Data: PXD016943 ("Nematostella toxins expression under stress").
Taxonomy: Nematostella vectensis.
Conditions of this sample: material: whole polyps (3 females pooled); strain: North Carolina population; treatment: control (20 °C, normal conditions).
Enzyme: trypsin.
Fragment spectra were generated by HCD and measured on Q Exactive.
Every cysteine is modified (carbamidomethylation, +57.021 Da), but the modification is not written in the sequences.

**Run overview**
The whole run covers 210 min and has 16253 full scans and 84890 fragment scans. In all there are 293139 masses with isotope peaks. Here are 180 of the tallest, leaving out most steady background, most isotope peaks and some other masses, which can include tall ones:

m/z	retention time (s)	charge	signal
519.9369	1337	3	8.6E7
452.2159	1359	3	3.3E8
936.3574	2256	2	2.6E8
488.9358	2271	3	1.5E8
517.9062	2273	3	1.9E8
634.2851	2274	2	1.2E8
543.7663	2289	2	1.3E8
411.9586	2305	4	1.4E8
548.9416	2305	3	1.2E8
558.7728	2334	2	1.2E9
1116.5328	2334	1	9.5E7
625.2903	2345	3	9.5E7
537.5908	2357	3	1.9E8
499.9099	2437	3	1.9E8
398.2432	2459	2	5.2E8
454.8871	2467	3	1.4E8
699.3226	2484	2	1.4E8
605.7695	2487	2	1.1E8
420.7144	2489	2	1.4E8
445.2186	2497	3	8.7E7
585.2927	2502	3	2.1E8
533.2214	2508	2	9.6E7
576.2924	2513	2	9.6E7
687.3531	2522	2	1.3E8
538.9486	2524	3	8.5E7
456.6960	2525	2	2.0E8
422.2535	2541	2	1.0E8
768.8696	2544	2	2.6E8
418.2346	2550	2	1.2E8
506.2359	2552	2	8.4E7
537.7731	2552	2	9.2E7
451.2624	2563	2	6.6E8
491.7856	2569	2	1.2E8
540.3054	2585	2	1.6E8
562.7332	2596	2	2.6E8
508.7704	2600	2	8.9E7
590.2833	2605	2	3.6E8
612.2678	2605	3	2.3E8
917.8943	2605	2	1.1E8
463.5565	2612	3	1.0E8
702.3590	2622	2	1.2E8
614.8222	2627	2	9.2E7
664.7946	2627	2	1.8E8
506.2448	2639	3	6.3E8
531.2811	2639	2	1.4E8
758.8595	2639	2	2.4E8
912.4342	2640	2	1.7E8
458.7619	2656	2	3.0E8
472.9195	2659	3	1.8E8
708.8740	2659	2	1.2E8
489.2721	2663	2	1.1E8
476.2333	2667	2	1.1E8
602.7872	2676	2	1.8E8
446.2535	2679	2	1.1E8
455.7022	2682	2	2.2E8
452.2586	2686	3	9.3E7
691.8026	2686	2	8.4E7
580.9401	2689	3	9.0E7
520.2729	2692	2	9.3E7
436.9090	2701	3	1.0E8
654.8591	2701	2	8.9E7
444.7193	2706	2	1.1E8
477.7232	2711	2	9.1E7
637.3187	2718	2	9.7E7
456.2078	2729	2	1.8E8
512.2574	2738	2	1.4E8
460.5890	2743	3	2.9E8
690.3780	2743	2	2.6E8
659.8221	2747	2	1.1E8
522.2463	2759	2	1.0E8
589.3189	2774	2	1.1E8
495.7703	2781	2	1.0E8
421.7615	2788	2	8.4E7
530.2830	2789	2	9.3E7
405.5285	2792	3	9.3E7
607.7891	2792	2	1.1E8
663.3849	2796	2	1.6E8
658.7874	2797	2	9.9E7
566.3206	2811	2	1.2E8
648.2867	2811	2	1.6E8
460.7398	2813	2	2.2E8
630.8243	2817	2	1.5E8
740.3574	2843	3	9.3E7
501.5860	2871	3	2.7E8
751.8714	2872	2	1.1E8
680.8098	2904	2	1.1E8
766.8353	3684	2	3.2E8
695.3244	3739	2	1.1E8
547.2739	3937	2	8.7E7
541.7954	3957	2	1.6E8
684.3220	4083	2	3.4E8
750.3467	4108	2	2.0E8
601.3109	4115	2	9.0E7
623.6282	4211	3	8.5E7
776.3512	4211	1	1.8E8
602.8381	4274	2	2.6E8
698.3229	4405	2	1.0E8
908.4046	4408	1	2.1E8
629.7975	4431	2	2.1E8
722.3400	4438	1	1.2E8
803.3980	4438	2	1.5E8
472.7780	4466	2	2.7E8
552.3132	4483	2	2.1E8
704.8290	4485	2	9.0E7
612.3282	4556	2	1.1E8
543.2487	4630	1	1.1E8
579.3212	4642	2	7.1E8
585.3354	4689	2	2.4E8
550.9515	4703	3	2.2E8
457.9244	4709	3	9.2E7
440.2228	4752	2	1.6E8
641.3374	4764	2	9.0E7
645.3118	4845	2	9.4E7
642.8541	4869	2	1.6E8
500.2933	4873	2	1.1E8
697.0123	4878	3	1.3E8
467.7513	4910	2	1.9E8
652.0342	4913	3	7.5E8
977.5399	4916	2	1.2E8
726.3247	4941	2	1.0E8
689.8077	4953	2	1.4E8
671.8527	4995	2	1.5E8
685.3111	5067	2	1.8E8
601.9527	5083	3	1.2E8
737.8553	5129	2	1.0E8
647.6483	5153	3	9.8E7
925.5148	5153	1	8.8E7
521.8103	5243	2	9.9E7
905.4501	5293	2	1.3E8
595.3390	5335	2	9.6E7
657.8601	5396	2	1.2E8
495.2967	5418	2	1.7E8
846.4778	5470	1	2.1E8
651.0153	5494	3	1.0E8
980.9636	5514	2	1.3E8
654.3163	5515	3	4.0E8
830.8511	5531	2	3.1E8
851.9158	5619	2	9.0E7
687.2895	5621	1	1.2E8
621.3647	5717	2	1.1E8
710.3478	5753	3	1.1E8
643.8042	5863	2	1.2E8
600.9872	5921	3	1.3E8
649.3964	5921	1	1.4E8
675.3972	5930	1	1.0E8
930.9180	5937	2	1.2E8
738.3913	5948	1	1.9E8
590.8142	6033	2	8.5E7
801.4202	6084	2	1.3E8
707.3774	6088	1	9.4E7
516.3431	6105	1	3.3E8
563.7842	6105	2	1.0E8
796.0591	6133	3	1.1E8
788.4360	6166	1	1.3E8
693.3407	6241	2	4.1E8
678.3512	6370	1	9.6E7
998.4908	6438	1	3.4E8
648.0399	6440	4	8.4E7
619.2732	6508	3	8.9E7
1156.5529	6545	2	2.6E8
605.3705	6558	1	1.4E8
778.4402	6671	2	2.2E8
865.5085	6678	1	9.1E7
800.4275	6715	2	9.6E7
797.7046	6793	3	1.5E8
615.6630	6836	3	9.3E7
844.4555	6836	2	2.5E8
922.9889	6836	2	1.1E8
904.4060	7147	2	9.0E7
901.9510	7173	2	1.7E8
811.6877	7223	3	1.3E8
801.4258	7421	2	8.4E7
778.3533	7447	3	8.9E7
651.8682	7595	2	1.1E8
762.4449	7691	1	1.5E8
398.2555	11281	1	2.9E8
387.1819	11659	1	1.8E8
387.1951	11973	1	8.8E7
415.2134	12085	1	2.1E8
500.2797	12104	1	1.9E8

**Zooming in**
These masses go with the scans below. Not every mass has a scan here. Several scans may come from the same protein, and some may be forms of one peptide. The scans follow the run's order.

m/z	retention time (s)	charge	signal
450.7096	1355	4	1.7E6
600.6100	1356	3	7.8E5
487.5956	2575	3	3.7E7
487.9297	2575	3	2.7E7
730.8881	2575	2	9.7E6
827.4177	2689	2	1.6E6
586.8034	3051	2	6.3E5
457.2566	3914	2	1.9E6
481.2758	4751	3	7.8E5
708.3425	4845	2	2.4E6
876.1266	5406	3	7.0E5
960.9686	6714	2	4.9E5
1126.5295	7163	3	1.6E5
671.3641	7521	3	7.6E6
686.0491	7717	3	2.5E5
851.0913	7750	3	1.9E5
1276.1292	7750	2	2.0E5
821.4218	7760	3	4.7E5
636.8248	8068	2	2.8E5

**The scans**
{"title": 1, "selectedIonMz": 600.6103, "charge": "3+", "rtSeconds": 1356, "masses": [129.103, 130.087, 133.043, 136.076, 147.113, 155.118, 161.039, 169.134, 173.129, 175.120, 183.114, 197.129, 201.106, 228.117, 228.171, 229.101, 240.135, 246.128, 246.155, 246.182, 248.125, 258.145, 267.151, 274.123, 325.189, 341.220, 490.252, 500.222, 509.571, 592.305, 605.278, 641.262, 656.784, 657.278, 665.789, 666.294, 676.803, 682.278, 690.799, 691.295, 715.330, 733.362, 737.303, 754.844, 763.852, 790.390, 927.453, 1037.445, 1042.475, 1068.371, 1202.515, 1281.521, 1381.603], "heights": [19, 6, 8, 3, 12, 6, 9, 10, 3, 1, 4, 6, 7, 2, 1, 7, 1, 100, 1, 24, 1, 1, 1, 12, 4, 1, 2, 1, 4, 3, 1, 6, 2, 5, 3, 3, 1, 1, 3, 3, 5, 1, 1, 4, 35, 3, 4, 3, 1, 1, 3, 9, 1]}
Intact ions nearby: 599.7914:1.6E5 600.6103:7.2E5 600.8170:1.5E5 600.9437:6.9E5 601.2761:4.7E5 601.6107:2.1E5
Peptide matches:
  CIPVQCDHGKDEDVK (99%)
Peak identities:
* 147.113 = y1+ +K
* 246.182 = y2+ +V
* 490.252 = y4+ +ED
* 605.278 = y5+ +D
* 790.390 = y7+ +GK
* 927.453 = y8+ +H
* 1042.475 = y9+ +D
* 1202.515 = y10+ +C
* 665.789 = y11++ +Q
* 715.330 = y12++ +V
* 763.852 = y13++ +P
* 509.571 = y13+++
* 274.123 = b2+ +CI
* 129.103 = y1-H2O+
* 130.087 = y1-NH3+
* 228.171 = y2-H2O+
* 656.784 = y11-H2O++
* 657.278 = y11-NH3++
* 754.844 = y13-H2O++
* 133.043 = a1+
* 246.128 = a2+
* 169.134 = int. PV-CO
* 197.129 = int. PV
* 325.189 = int. PVQ
* 737.303 = int. PVQCDH
* 666.294 = y11++ 13C

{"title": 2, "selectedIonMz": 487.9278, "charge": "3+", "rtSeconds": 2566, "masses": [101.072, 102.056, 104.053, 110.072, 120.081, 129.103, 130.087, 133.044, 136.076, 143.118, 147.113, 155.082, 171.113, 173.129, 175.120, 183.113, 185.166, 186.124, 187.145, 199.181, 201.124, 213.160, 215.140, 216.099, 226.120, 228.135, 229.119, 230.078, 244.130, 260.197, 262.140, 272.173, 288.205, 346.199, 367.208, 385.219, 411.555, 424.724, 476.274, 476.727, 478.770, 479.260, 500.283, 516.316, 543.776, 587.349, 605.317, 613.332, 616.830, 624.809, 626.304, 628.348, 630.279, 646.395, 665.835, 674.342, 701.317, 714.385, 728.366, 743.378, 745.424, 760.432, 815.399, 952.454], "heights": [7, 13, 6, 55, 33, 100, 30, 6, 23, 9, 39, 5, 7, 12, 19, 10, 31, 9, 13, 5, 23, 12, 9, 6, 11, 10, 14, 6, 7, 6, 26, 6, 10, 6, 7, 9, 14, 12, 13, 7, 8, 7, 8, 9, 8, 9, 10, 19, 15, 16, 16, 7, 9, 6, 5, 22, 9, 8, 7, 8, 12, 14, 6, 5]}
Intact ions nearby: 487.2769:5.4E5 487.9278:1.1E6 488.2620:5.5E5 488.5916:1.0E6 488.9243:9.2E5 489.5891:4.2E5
Peptide matches:
  LDLRDDKETIDK with an M+1 precursor (99%)
Peak identities:
* 147.113 = y1+ +K
* 262.140 = y2+ +D
* 476.274 = y4+ +TI
* 605.317 = y5+ +E
* 367.208 = y6++ +K
* 424.724 = y7++ +D
* 616.830 = y10++ +LRD
* 411.555 = y10+++
* 674.342 = y11++ +D
* 229.119 = b2+ +LD
* 613.332 = b5+ +LRD
* 728.366 = b6+ +D
* 543.776 = b9++ +KET
* 129.103 = y1-H2O+
* 130.087 = y1-NH3+
* 244.130 = y2-H2O+
* 665.835 = y11-NH3++
* 201.124 = a2+
* 385.219 = int. DLR
* 102.056 = imm. E

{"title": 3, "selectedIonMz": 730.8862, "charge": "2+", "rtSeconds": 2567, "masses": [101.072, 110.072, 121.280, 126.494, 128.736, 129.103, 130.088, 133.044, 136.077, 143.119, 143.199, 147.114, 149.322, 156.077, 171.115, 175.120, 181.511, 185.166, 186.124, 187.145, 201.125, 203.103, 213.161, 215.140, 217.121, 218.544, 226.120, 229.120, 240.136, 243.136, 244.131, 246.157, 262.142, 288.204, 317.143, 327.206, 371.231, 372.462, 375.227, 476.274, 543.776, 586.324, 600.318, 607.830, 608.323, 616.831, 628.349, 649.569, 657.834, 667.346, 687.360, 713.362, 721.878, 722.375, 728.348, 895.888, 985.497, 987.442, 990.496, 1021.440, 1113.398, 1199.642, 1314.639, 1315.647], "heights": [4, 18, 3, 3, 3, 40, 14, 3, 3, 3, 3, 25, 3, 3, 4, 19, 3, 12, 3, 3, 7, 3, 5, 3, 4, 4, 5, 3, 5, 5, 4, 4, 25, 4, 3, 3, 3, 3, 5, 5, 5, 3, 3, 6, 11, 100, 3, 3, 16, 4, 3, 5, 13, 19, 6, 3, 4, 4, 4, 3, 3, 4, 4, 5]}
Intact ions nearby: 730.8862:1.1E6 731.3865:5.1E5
Peptide matches:
  LDLRDDKETIDK (98%)
Peak identities:
* 147.114 = y1+ +K
* 262.142 = y2+ +D
* 375.227 = y3+ +I
* 476.274 = y4+ +T
* 616.831 = y10++
* 229.120 = b2+ +LD
* 728.348 = b6+
* 985.497 = b8+ +KE
* 543.776 = b9++ +T
* 1199.642 = b10+ +I
* 600.318 = b10++
* 1314.639 = b11+ +D
* 657.834 = b11++
* 129.103 = y1-H2O+
* 130.088 = y1-NH3+
* 244.131 = y2-H2O+
* 607.830 = y10-H2O++
* 608.323 = y10-NH3++
* 201.125 = a2+
* 721.878 = parent-H2O++
* 722.375 = parent-NH3++
* 187.145 = int. TI-CO
* 215.140 = int. TI
* 1315.647 = b11+ 13C

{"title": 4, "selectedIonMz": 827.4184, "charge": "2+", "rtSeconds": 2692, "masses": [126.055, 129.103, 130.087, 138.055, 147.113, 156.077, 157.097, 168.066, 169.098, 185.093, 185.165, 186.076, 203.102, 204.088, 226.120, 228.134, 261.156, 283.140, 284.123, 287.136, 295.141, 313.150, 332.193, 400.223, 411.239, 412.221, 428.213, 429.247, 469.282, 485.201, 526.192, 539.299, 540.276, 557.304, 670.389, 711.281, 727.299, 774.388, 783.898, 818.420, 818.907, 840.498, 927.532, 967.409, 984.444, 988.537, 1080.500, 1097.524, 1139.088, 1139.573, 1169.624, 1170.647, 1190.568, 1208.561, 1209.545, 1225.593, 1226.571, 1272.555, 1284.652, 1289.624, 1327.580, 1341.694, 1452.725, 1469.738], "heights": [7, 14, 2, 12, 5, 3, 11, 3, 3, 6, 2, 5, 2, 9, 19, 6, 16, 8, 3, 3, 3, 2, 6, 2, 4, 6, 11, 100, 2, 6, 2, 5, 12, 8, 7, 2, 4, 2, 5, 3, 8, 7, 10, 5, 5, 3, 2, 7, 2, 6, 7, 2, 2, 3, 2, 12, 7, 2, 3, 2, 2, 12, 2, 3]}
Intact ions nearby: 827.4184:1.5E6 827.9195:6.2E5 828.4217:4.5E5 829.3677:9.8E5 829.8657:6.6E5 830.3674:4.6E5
Peptide matches:
  SPQGDNQSGLLQPANK (99%)
Peak identities:
* 147.113 = y1+ +K
* 261.156 = y2+ +N
* 332.193 = y3+ +A
* 429.247 = y4+ +P
* 557.304 = y5+ +Q
* 670.389 = y6+ +L
* 840.498 = y8+ +GL
* 927.532 = y9+ +S
* 1169.624 = y11+ +NQ
* 1284.652 = y12+ +D
* 1341.694 = y13+ +G
* 1469.738 = y14+ +Q
* 783.898 = y15++ +P
* 185.093 = b2+ +SP
* 313.150 = b3+ +Q
* 485.201 = b5+ +GD
* 727.299 = b7+ +NQ
* 984.444 = b10+ +SGL
* 1097.524 = b11+ +L
* 1225.593 = b12+ +Q
* 129.103 = y1-H2O+
* 130.087 = y1-NH3+
* 412.221 = y4-NH3+
* 540.276 = y5-NH3+
* 1452.725 = y14-NH3+
* 295.141 = b3-H2O+
* 967.409 = b10-NH3+
* 1080.500 = b11-NH3+
* 1208.561 = b12-NH3+
* 157.097 = a2+
* 818.420 = parent-H2O++
* 818.907 = parent-NH3++
* 169.098 = int. PA
* 226.120 = int. PQ
* 283.140 = int. PQG

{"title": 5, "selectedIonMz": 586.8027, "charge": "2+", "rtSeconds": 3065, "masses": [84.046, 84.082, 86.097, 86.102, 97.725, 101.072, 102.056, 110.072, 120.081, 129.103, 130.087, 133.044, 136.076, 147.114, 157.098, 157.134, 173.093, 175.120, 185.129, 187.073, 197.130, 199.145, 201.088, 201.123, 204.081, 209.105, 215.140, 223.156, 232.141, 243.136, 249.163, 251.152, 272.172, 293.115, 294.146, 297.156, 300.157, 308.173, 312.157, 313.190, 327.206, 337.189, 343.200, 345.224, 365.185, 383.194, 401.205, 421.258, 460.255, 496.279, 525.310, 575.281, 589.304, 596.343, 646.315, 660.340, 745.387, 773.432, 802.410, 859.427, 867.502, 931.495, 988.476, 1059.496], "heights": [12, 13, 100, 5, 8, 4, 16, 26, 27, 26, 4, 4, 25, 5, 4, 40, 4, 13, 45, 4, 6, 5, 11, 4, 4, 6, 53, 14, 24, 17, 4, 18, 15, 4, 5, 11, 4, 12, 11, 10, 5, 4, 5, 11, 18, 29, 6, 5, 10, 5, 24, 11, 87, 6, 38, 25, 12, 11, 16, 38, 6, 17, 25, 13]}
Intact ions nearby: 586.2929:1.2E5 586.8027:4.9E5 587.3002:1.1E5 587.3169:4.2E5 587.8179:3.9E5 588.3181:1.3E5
Peptide matches:
  IAEGGVADLDGR (98%)
Peak identities:
* 175.120 = y1+ +R
* 232.141 = y2+ +G
* 460.255 = y4+ +LD
* 575.281 = y5+ +D
* 646.315 = y6+ +A
* 745.387 = y7+ +V
* 802.410 = y8+ +G
* 859.427 = y9+ +G
* 988.476 = y10+ +E
* 185.129 = b2+ +IA
* 157.134 = a2+
* 300.157 = int. ADL
* 84.046 = imm. E-H2O
* 86.097 = imm. L/I
* 102.056 = imm. E

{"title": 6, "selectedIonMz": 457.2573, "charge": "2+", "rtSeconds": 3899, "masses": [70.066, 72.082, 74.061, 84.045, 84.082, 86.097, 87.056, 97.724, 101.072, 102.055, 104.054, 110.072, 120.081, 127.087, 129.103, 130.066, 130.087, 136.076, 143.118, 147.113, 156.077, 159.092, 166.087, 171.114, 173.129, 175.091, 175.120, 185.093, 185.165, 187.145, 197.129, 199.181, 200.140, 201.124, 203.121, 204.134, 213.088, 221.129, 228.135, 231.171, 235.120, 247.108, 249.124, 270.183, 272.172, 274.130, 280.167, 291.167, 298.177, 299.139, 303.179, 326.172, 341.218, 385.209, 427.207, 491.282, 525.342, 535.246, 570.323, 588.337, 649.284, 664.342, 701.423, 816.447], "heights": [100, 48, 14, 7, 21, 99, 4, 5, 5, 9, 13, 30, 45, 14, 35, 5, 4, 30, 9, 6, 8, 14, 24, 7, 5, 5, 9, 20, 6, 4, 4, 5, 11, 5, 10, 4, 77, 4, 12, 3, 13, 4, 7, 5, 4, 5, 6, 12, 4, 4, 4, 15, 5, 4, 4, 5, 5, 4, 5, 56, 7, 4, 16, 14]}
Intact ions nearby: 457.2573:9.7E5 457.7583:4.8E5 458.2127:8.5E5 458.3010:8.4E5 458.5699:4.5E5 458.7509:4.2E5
Peptide matches:
  PDLPSLSGK (99%)
Peak identities:
* 147.113 = y1+ +K
* 204.134 = y2+ +G
* 291.167 = y3+ +S
* 491.282 = y5+ +SL
* 588.337 = y6+ +P
* 701.423 = y7+ +L
* 816.447 = y8+ +D
* 213.088 = b2+ +PD
* 326.172 = b3+ +L
* 129.103 = y1-H2O+
* 130.087 = y1-NH3+
* 570.323 = y6-H2O+
* 185.093 = a2+
* 298.177 = a3+
* 173.129 = int. SL-CO
* 201.124 = int. SL
* 385.209 = int. PSLS
* 70.066 = imm. P
* 84.082 = imm. K-NH3
* 86.097 = imm. L/I

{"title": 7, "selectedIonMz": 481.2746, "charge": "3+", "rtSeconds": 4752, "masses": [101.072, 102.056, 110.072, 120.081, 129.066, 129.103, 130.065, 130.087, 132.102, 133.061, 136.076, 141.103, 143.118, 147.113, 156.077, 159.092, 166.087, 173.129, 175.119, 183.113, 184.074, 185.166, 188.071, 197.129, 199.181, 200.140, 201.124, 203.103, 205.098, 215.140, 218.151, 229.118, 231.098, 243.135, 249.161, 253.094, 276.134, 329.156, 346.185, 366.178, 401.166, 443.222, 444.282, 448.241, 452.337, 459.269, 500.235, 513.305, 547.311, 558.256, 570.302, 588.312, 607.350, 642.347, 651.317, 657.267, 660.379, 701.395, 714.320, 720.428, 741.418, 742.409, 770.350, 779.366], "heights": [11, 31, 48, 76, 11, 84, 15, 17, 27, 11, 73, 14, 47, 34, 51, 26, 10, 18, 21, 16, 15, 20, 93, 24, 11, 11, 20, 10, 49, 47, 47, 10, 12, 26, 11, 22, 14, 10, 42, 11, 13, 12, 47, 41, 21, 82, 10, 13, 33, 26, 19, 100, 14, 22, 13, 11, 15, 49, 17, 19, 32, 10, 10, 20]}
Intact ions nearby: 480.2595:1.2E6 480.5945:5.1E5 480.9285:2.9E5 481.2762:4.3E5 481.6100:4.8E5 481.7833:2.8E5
Peptide matches:
  IKVGDEVLEINGR (99%)
Peak identities:
* 175.119 = y1+ +R
* 346.185 = y3+ +NG
* 459.269 = y4+ +I
* 588.312 = y5+ +E
* 701.395 = y6+ +L
* 513.305 = b5+
* 642.347 = b6+ +E
* 741.418 = b7+ +V
* 329.156 = y3-NH3+
* 570.302 = y5-H2O+
* 401.166 = int. VGDE
* 102.056 = imm. E

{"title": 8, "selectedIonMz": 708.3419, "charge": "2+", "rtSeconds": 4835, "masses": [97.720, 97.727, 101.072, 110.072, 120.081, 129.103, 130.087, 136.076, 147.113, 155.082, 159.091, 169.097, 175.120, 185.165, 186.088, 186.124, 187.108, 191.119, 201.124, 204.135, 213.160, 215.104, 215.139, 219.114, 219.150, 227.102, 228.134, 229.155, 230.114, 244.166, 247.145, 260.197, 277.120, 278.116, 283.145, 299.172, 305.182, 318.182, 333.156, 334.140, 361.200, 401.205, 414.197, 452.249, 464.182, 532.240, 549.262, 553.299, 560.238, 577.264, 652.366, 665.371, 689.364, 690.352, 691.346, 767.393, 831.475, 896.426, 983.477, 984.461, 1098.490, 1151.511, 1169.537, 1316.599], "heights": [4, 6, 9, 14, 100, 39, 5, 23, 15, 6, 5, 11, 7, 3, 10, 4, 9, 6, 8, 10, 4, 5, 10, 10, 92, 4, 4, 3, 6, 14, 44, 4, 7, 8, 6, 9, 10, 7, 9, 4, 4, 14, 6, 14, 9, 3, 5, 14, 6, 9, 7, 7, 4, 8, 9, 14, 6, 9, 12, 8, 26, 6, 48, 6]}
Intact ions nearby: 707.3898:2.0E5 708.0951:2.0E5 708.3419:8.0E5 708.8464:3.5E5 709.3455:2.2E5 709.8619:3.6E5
Peptide matches:
  VFADSEDVTFTGK (99%)
Peak identities:
* 147.113 = y1+ +K
* 204.135 = y2+ +G
* 305.182 = y3+ +T
* 452.249 = y4+ +F
* 553.299 = y5+ +T
* 652.366 = y6+ +V
* 767.393 = y7+ +D
* 896.426 = y8+ +E
* 983.477 = y9+ +S
* 1098.490 = y10+ +D
* 1169.537 = y11+ +A
* 1316.599 = y12+ +F
* 247.145 = b2+ +VF
* 318.182 = b3+ +A
* 129.103 = y1-H2O+
* 130.087 = y1-NH3+
* 186.124 = y2-H2O+
* 187.108 = y2-NH3+
* 1151.511 = y11-H2O+
* 219.150 = a2+
* 191.119 = int. FA-CO
* 201.124 = int. VT
* 215.104 = int. DV
* 219.114 = int. FA
* 334.140 = int. FAD
* 120.081 = imm. F

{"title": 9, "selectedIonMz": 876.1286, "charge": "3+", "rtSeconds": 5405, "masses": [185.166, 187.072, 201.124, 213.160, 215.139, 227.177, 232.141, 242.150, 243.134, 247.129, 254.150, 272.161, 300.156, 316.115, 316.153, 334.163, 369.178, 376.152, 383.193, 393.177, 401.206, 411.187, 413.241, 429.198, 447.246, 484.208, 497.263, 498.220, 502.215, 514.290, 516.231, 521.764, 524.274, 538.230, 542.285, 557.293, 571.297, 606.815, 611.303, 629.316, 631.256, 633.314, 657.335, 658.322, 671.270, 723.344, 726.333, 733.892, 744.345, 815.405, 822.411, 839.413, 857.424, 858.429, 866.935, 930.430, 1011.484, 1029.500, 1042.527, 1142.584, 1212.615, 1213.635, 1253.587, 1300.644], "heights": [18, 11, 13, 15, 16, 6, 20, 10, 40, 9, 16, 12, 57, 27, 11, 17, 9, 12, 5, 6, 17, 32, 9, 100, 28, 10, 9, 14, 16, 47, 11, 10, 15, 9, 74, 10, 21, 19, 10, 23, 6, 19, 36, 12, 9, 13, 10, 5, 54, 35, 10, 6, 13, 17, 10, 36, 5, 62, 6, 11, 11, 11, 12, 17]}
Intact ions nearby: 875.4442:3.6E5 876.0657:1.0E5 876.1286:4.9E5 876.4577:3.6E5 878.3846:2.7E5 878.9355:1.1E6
Peptide matches:
  IVGGKEDNTQVAIGTIVDGTPAAADGR with an M+1 precursor (90%)
Peak identities:
* 232.141 = y2+ +GR
* 657.335 = y7+
* 815.405 = y9+ +GT
* 930.430 = y10+ +D
* 1029.500 = y11+ +V
* 1142.584 = y12+ +I
* 1300.644 = y14+ +GT
* 213.160 = b2+ +IV
* 1042.527 = b10+
* 521.764 = b10++
* 571.297 = b11++ +V
* 1212.615 = b12+ +A
* 606.815 = b12++
* 1011.484 = y11-H2O+
* 185.166 = a2+
* 242.150 = int. AIG
* 254.150 = int. IGT-H2O
* 272.161 = int. IGT

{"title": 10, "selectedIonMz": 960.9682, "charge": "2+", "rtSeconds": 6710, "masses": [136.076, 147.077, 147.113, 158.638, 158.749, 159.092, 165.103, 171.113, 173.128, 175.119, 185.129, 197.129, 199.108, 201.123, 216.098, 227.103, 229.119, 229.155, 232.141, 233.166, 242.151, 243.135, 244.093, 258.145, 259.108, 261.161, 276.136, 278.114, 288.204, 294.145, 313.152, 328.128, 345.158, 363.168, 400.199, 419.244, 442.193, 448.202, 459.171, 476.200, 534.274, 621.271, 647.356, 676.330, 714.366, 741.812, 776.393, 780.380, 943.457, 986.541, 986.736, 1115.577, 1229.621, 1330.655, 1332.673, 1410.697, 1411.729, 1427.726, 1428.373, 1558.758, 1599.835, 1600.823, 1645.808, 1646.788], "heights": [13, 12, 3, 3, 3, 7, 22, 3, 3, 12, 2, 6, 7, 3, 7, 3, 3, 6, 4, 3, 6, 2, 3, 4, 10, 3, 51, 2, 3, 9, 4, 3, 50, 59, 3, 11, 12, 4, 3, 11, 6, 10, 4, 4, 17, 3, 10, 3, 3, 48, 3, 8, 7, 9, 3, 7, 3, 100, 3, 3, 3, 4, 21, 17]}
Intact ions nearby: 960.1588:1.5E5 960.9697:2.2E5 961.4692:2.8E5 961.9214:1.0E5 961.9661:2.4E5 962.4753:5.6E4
Peptide matches:
  FQSMPTNEPIELDMIR (99%)
Peak identities:
* 175.119 = y1+ +R
* 288.204 = y2+ +I
* 419.244 = y3+ +M
* 534.274 = y4+ +D
* 647.356 = y5+ +L
* 776.393 = y6+ +E
* 986.541 = y8+ +PI
* 1115.577 = y9+ +E
* 1229.621 = y10+ +N
* 1427.726 = y12+ +PT
* 714.366 = y12++
* 1558.758 = y13+ +M
* 1645.808 = y14+ +S
* 276.136 = b2+ +FQ
* 363.168 = b3+ +S
* 1410.697 = y12-NH3+
* 259.108 = b2-NH3+
* 345.158 = b3-H2O+
* 476.200 = b4-H2O+
* 171.113 = int. PT-CO
* 199.108 = int. PT
* 201.123 = int. LD-CO
* 216.098 = int. QS
* 227.103 = int. EP
* 229.119 = int. LD
* 243.135 = int. IE
* 244.093 = int. NE
* 313.152 = int. PTN
* 442.193 = int. PTNE

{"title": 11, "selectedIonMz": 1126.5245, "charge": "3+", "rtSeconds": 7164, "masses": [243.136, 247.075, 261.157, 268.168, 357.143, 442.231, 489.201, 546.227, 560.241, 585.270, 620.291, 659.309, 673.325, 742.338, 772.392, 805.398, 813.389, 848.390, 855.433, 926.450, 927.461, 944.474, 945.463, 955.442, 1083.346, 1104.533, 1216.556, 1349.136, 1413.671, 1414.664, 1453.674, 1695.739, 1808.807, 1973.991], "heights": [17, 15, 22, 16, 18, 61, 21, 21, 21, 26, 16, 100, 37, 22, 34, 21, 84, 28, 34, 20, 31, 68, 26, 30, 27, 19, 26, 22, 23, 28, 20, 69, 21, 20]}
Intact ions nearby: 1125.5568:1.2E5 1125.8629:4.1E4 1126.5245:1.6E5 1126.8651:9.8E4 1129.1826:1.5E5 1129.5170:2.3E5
Peptide matches:
  KGPLNGDMPSGDMLGPLPDNWEVAYTETNEK with an M+2 precursor (80%)
Peak identities:
* 620.291 = y5+
* 955.442 = y8+ +AYT
* 742.338 = y12++
* 1695.739 = y14+ +PD
* 848.390 = y14++
* 1808.807 = y15+ +L
* 813.389 = b8+
* 585.270 = b12++
* 1413.671 = b14+ +ML
* 268.168 = int. GPL
* 357.143 = int. PSGD
* 1414.664 = b14+ 13C

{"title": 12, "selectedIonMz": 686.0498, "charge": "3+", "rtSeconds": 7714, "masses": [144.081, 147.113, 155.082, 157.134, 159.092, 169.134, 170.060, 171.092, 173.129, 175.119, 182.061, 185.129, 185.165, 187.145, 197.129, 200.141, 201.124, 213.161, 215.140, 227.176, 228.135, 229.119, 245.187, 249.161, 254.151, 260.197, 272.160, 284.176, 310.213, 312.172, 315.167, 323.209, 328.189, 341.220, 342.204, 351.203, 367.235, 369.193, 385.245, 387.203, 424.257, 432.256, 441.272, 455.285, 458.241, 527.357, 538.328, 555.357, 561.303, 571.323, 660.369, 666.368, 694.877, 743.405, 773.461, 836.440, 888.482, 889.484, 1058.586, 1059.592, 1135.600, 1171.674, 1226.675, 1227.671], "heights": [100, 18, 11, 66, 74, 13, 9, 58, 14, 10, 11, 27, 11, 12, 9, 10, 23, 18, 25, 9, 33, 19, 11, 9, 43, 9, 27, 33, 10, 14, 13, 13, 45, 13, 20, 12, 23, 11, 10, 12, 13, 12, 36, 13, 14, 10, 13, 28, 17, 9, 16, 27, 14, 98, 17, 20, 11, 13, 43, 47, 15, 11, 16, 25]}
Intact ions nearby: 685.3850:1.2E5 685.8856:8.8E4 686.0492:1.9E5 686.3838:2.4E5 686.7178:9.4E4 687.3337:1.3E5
Peptide matches:
  AISLWPGPVSTEAIKDMLK (99%)
Peak identities:
* 147.113 = y1+ +K
* 260.197 = y2+ +L
* 1135.600 = y10+
* 666.368 = y12++ +PV
* 694.877 = y13++ +G
* 743.405 = y14++ +P
* 836.440 = y15++ +W
* 185.129 = b2+ +AI
* 272.160 = b3+ +S
* 385.245 = b4+ +L
* 571.323 = b5+ +W
* 254.151 = b3-H2O+
* 367.235 = b4-H2O+
* 157.134 = a2+
* 351.203 = int. PGPV
* 369.193 = int. SLW-H2O
* 387.203 = int. SLW
* 159.092 = imm. W

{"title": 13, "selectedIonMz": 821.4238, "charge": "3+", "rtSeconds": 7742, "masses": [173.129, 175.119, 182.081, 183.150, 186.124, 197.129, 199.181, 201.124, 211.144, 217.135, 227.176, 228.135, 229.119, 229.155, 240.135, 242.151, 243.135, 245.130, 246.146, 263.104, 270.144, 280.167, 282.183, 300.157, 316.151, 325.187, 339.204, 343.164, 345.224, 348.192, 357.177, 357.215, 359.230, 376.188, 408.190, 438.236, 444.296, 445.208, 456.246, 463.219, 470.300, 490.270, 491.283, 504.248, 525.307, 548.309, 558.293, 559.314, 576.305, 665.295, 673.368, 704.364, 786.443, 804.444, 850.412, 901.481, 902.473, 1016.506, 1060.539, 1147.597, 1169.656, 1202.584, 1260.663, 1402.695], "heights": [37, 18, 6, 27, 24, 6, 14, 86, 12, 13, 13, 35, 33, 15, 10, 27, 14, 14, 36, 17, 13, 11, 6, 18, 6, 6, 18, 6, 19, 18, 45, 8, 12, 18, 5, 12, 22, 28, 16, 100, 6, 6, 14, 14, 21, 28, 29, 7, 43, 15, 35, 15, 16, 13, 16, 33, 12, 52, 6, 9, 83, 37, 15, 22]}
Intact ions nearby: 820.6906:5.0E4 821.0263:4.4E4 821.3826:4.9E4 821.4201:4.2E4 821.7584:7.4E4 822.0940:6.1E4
Peptide matches:
  GKPFYEQPISLWDDINDVGLR (99%)
Peak identities:
* 175.119 = y1+ +R
* 345.224 = y3+ +GL
* 444.296 = y4+ +V
* 559.314 = y5+ +D
* 280.167 = y5++
* 673.368 = y6+ +N
* 786.443 = y7+ +I
* 901.481 = y8+ +D
* 1016.506 = y9+ +D
* 1202.584 = y10+ +W
* 1402.695 = y12+ +SL
* 186.124 = b2+ +GK
* 850.412 = b7+
* 1060.539 = b9+ +PI
* 1147.597 = b10+ +S
* 1260.663 = b11+ +L
* 339.204 = int. QPI
* 343.164 = int. DIN
* 408.190 = int. PFY
* 665.295 = int. PFYEQ

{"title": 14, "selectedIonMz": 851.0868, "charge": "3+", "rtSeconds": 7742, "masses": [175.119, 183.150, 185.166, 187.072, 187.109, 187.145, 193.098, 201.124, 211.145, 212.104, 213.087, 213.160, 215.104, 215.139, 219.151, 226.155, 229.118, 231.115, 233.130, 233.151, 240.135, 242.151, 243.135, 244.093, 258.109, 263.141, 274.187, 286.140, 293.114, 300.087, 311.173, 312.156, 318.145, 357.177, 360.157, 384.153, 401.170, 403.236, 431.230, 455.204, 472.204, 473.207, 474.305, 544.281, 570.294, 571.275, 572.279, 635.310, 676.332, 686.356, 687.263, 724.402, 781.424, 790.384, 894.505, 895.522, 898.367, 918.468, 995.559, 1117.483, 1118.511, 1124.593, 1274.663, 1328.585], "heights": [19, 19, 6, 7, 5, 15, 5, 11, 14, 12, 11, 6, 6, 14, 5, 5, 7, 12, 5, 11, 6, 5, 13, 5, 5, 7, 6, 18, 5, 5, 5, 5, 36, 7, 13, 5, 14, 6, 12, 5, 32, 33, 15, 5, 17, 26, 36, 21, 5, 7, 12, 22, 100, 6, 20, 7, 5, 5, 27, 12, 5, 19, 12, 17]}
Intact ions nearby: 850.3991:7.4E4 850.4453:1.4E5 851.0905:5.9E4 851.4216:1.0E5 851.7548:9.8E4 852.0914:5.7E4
Peptide matches:
  GYPLPFDPDDPNVETIGSYTVVR (99%)
Peak identities:
* 175.119 = y1+ +R
* 274.187 = y2+ +V
* 474.305 = y4+ +TV
* 724.402 = y6+ +SY
* 781.424 = y7+ +G
* 894.505 = y8+ +I
* 995.559 = y9+ +T
* 1124.593 = y10+ +E
* 318.145 = b3+ +GYP
* 431.230 = b4+ +L
* 790.384 = b7+ +PFD
* 1117.483 = b10+ +PDD
* 1328.585 = b12+ +PN
* 193.098 = a2+
* 403.236 = a4+
* 311.173 = int. PNV
* 360.157 = int. PFD
* 570.294 = int. PLPFD
* 687.263 = int. PFDPDD

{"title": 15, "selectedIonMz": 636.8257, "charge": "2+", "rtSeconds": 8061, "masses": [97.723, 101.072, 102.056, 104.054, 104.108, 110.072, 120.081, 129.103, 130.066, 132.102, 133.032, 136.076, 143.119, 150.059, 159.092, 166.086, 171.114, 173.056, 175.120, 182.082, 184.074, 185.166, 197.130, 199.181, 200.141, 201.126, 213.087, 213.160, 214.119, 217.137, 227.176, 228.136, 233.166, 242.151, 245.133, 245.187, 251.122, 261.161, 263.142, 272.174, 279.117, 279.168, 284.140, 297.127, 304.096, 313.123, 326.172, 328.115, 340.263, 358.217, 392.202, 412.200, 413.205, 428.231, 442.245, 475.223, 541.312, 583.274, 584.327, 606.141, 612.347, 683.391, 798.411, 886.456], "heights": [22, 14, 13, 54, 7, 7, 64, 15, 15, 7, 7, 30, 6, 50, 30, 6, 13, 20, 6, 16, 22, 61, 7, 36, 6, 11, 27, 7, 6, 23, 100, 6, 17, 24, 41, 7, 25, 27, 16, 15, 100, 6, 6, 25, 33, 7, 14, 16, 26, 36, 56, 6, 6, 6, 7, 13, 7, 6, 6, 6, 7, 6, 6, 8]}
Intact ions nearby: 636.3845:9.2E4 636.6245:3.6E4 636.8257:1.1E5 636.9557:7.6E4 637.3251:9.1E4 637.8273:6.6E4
Peptide matches:
  AVAWLAADPDIM (95%)
Peak identities:
* 150.059 = y1+ +M
* 263.142 = y2+ +I
* 475.223 = y4+ +PD
* 171.114 = b2+ +AV
* 242.151 = b3+ +A
* 428.231 = b4+ +W
* 541.312 = b5+ +L
* 612.347 = b6+ +A
* 683.391 = b7+ +A
* 798.411 = b8+ +D
* 245.133 = y2-H2O+
* 143.119 = a2+
* 104.054 = imm. M
* 159.092 = imm. W

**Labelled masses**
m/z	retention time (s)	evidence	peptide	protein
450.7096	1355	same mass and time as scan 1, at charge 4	CIPVQCDHGKDEDVK	Dehydrogenase/reductase SDR family member 1 (A7SP30)
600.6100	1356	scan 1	CIPVQCDHGKDEDVK	Dehydrogenase/reductase SDR family member 1 (A7SP30)
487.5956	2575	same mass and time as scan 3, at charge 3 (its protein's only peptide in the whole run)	LDLRDDKETIDK	Ras-related C3 botulinum toxin substrate 1 (A7SCK6) (rests on one peptide)
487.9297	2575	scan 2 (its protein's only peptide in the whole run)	LDLRDDKETIDK with an M+1 precursor	Ras-related C3 botulinum toxin substrate 1 (A7SCK6) (rests on one peptide)
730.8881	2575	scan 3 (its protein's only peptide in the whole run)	LDLRDDKETIDK	Ras-related C3 botulinum toxin substrate 1 (A7SCK6) (rests on one peptide)
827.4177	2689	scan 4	SPQGDNQSGLLQPANK	Uncharacterized protein (A7S157)
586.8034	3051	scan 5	IAEGGVADLDGR	Uncharacterized protein (A7S157)
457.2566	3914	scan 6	PDLPSLSGK	Dehydrogenase/reductase SDR family member 1 (A7SP30)
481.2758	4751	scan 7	IKVGDEVLEINGR	Uncharacterized protein (A7S157)
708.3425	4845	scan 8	VFADSEDVTFTGK	Dehydrogenase/reductase SDR family member 1 (A7SP30)
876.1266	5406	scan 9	IVGGKEDNTQVAIGTIVDGTPAAADGR with an M+1 precursor	Uncharacterized protein (A7S157)
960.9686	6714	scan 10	FQSMPTNEPIELDMIR	Uncharacterized protein (A7S157)
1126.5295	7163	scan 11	KGPLNGDMPSGDMLGPLPDNWEVAYTETNEK with an M+2 precursor (uncertain)	Uncharacterized protein (A7S157), if the peptide is right
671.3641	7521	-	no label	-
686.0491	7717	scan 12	AISLWPGPVSTEAIKDMLK	Dehydrogenase/reductase SDR family member 1 (A7SP30)
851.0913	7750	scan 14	GYPLPFDPDDPNVETIGSYTVVR	Uncharacterized protein (A7S157)
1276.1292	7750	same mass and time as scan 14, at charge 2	GYPLPFDPDDPNVETIGSYTVVR	Uncharacterized protein (A7S157)
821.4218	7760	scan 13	GKPFYEQPISLWDDINDVGLR	Dehydrogenase/reductase SDR family member 1 (A7SP30)
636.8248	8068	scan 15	AVAWLAADPDIM	Dehydrogenase/reductase SDR family member 1 (A7SP30)

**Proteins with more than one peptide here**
- Scans 1, 6, 8, 12, 13 and 15: 6 peptides of Dehydrogenase/reductase SDR family member 1 (NEMVEDRAFT_v1g172704, A7SP30). These scans cover residues 2-10, 61-75, 108-128, 191-209 and 222-246 of its 317 residues.
- Scans 4, 5, 7, 9, 10 and 14: 6 peptides of Uncharacterized protein (NEMVEDRAFT_v1g20232, A7S157). These scans cover residues 411-465, 698-724 and 1080-1104 of its 1130 residues. Scan 11 may belong here too.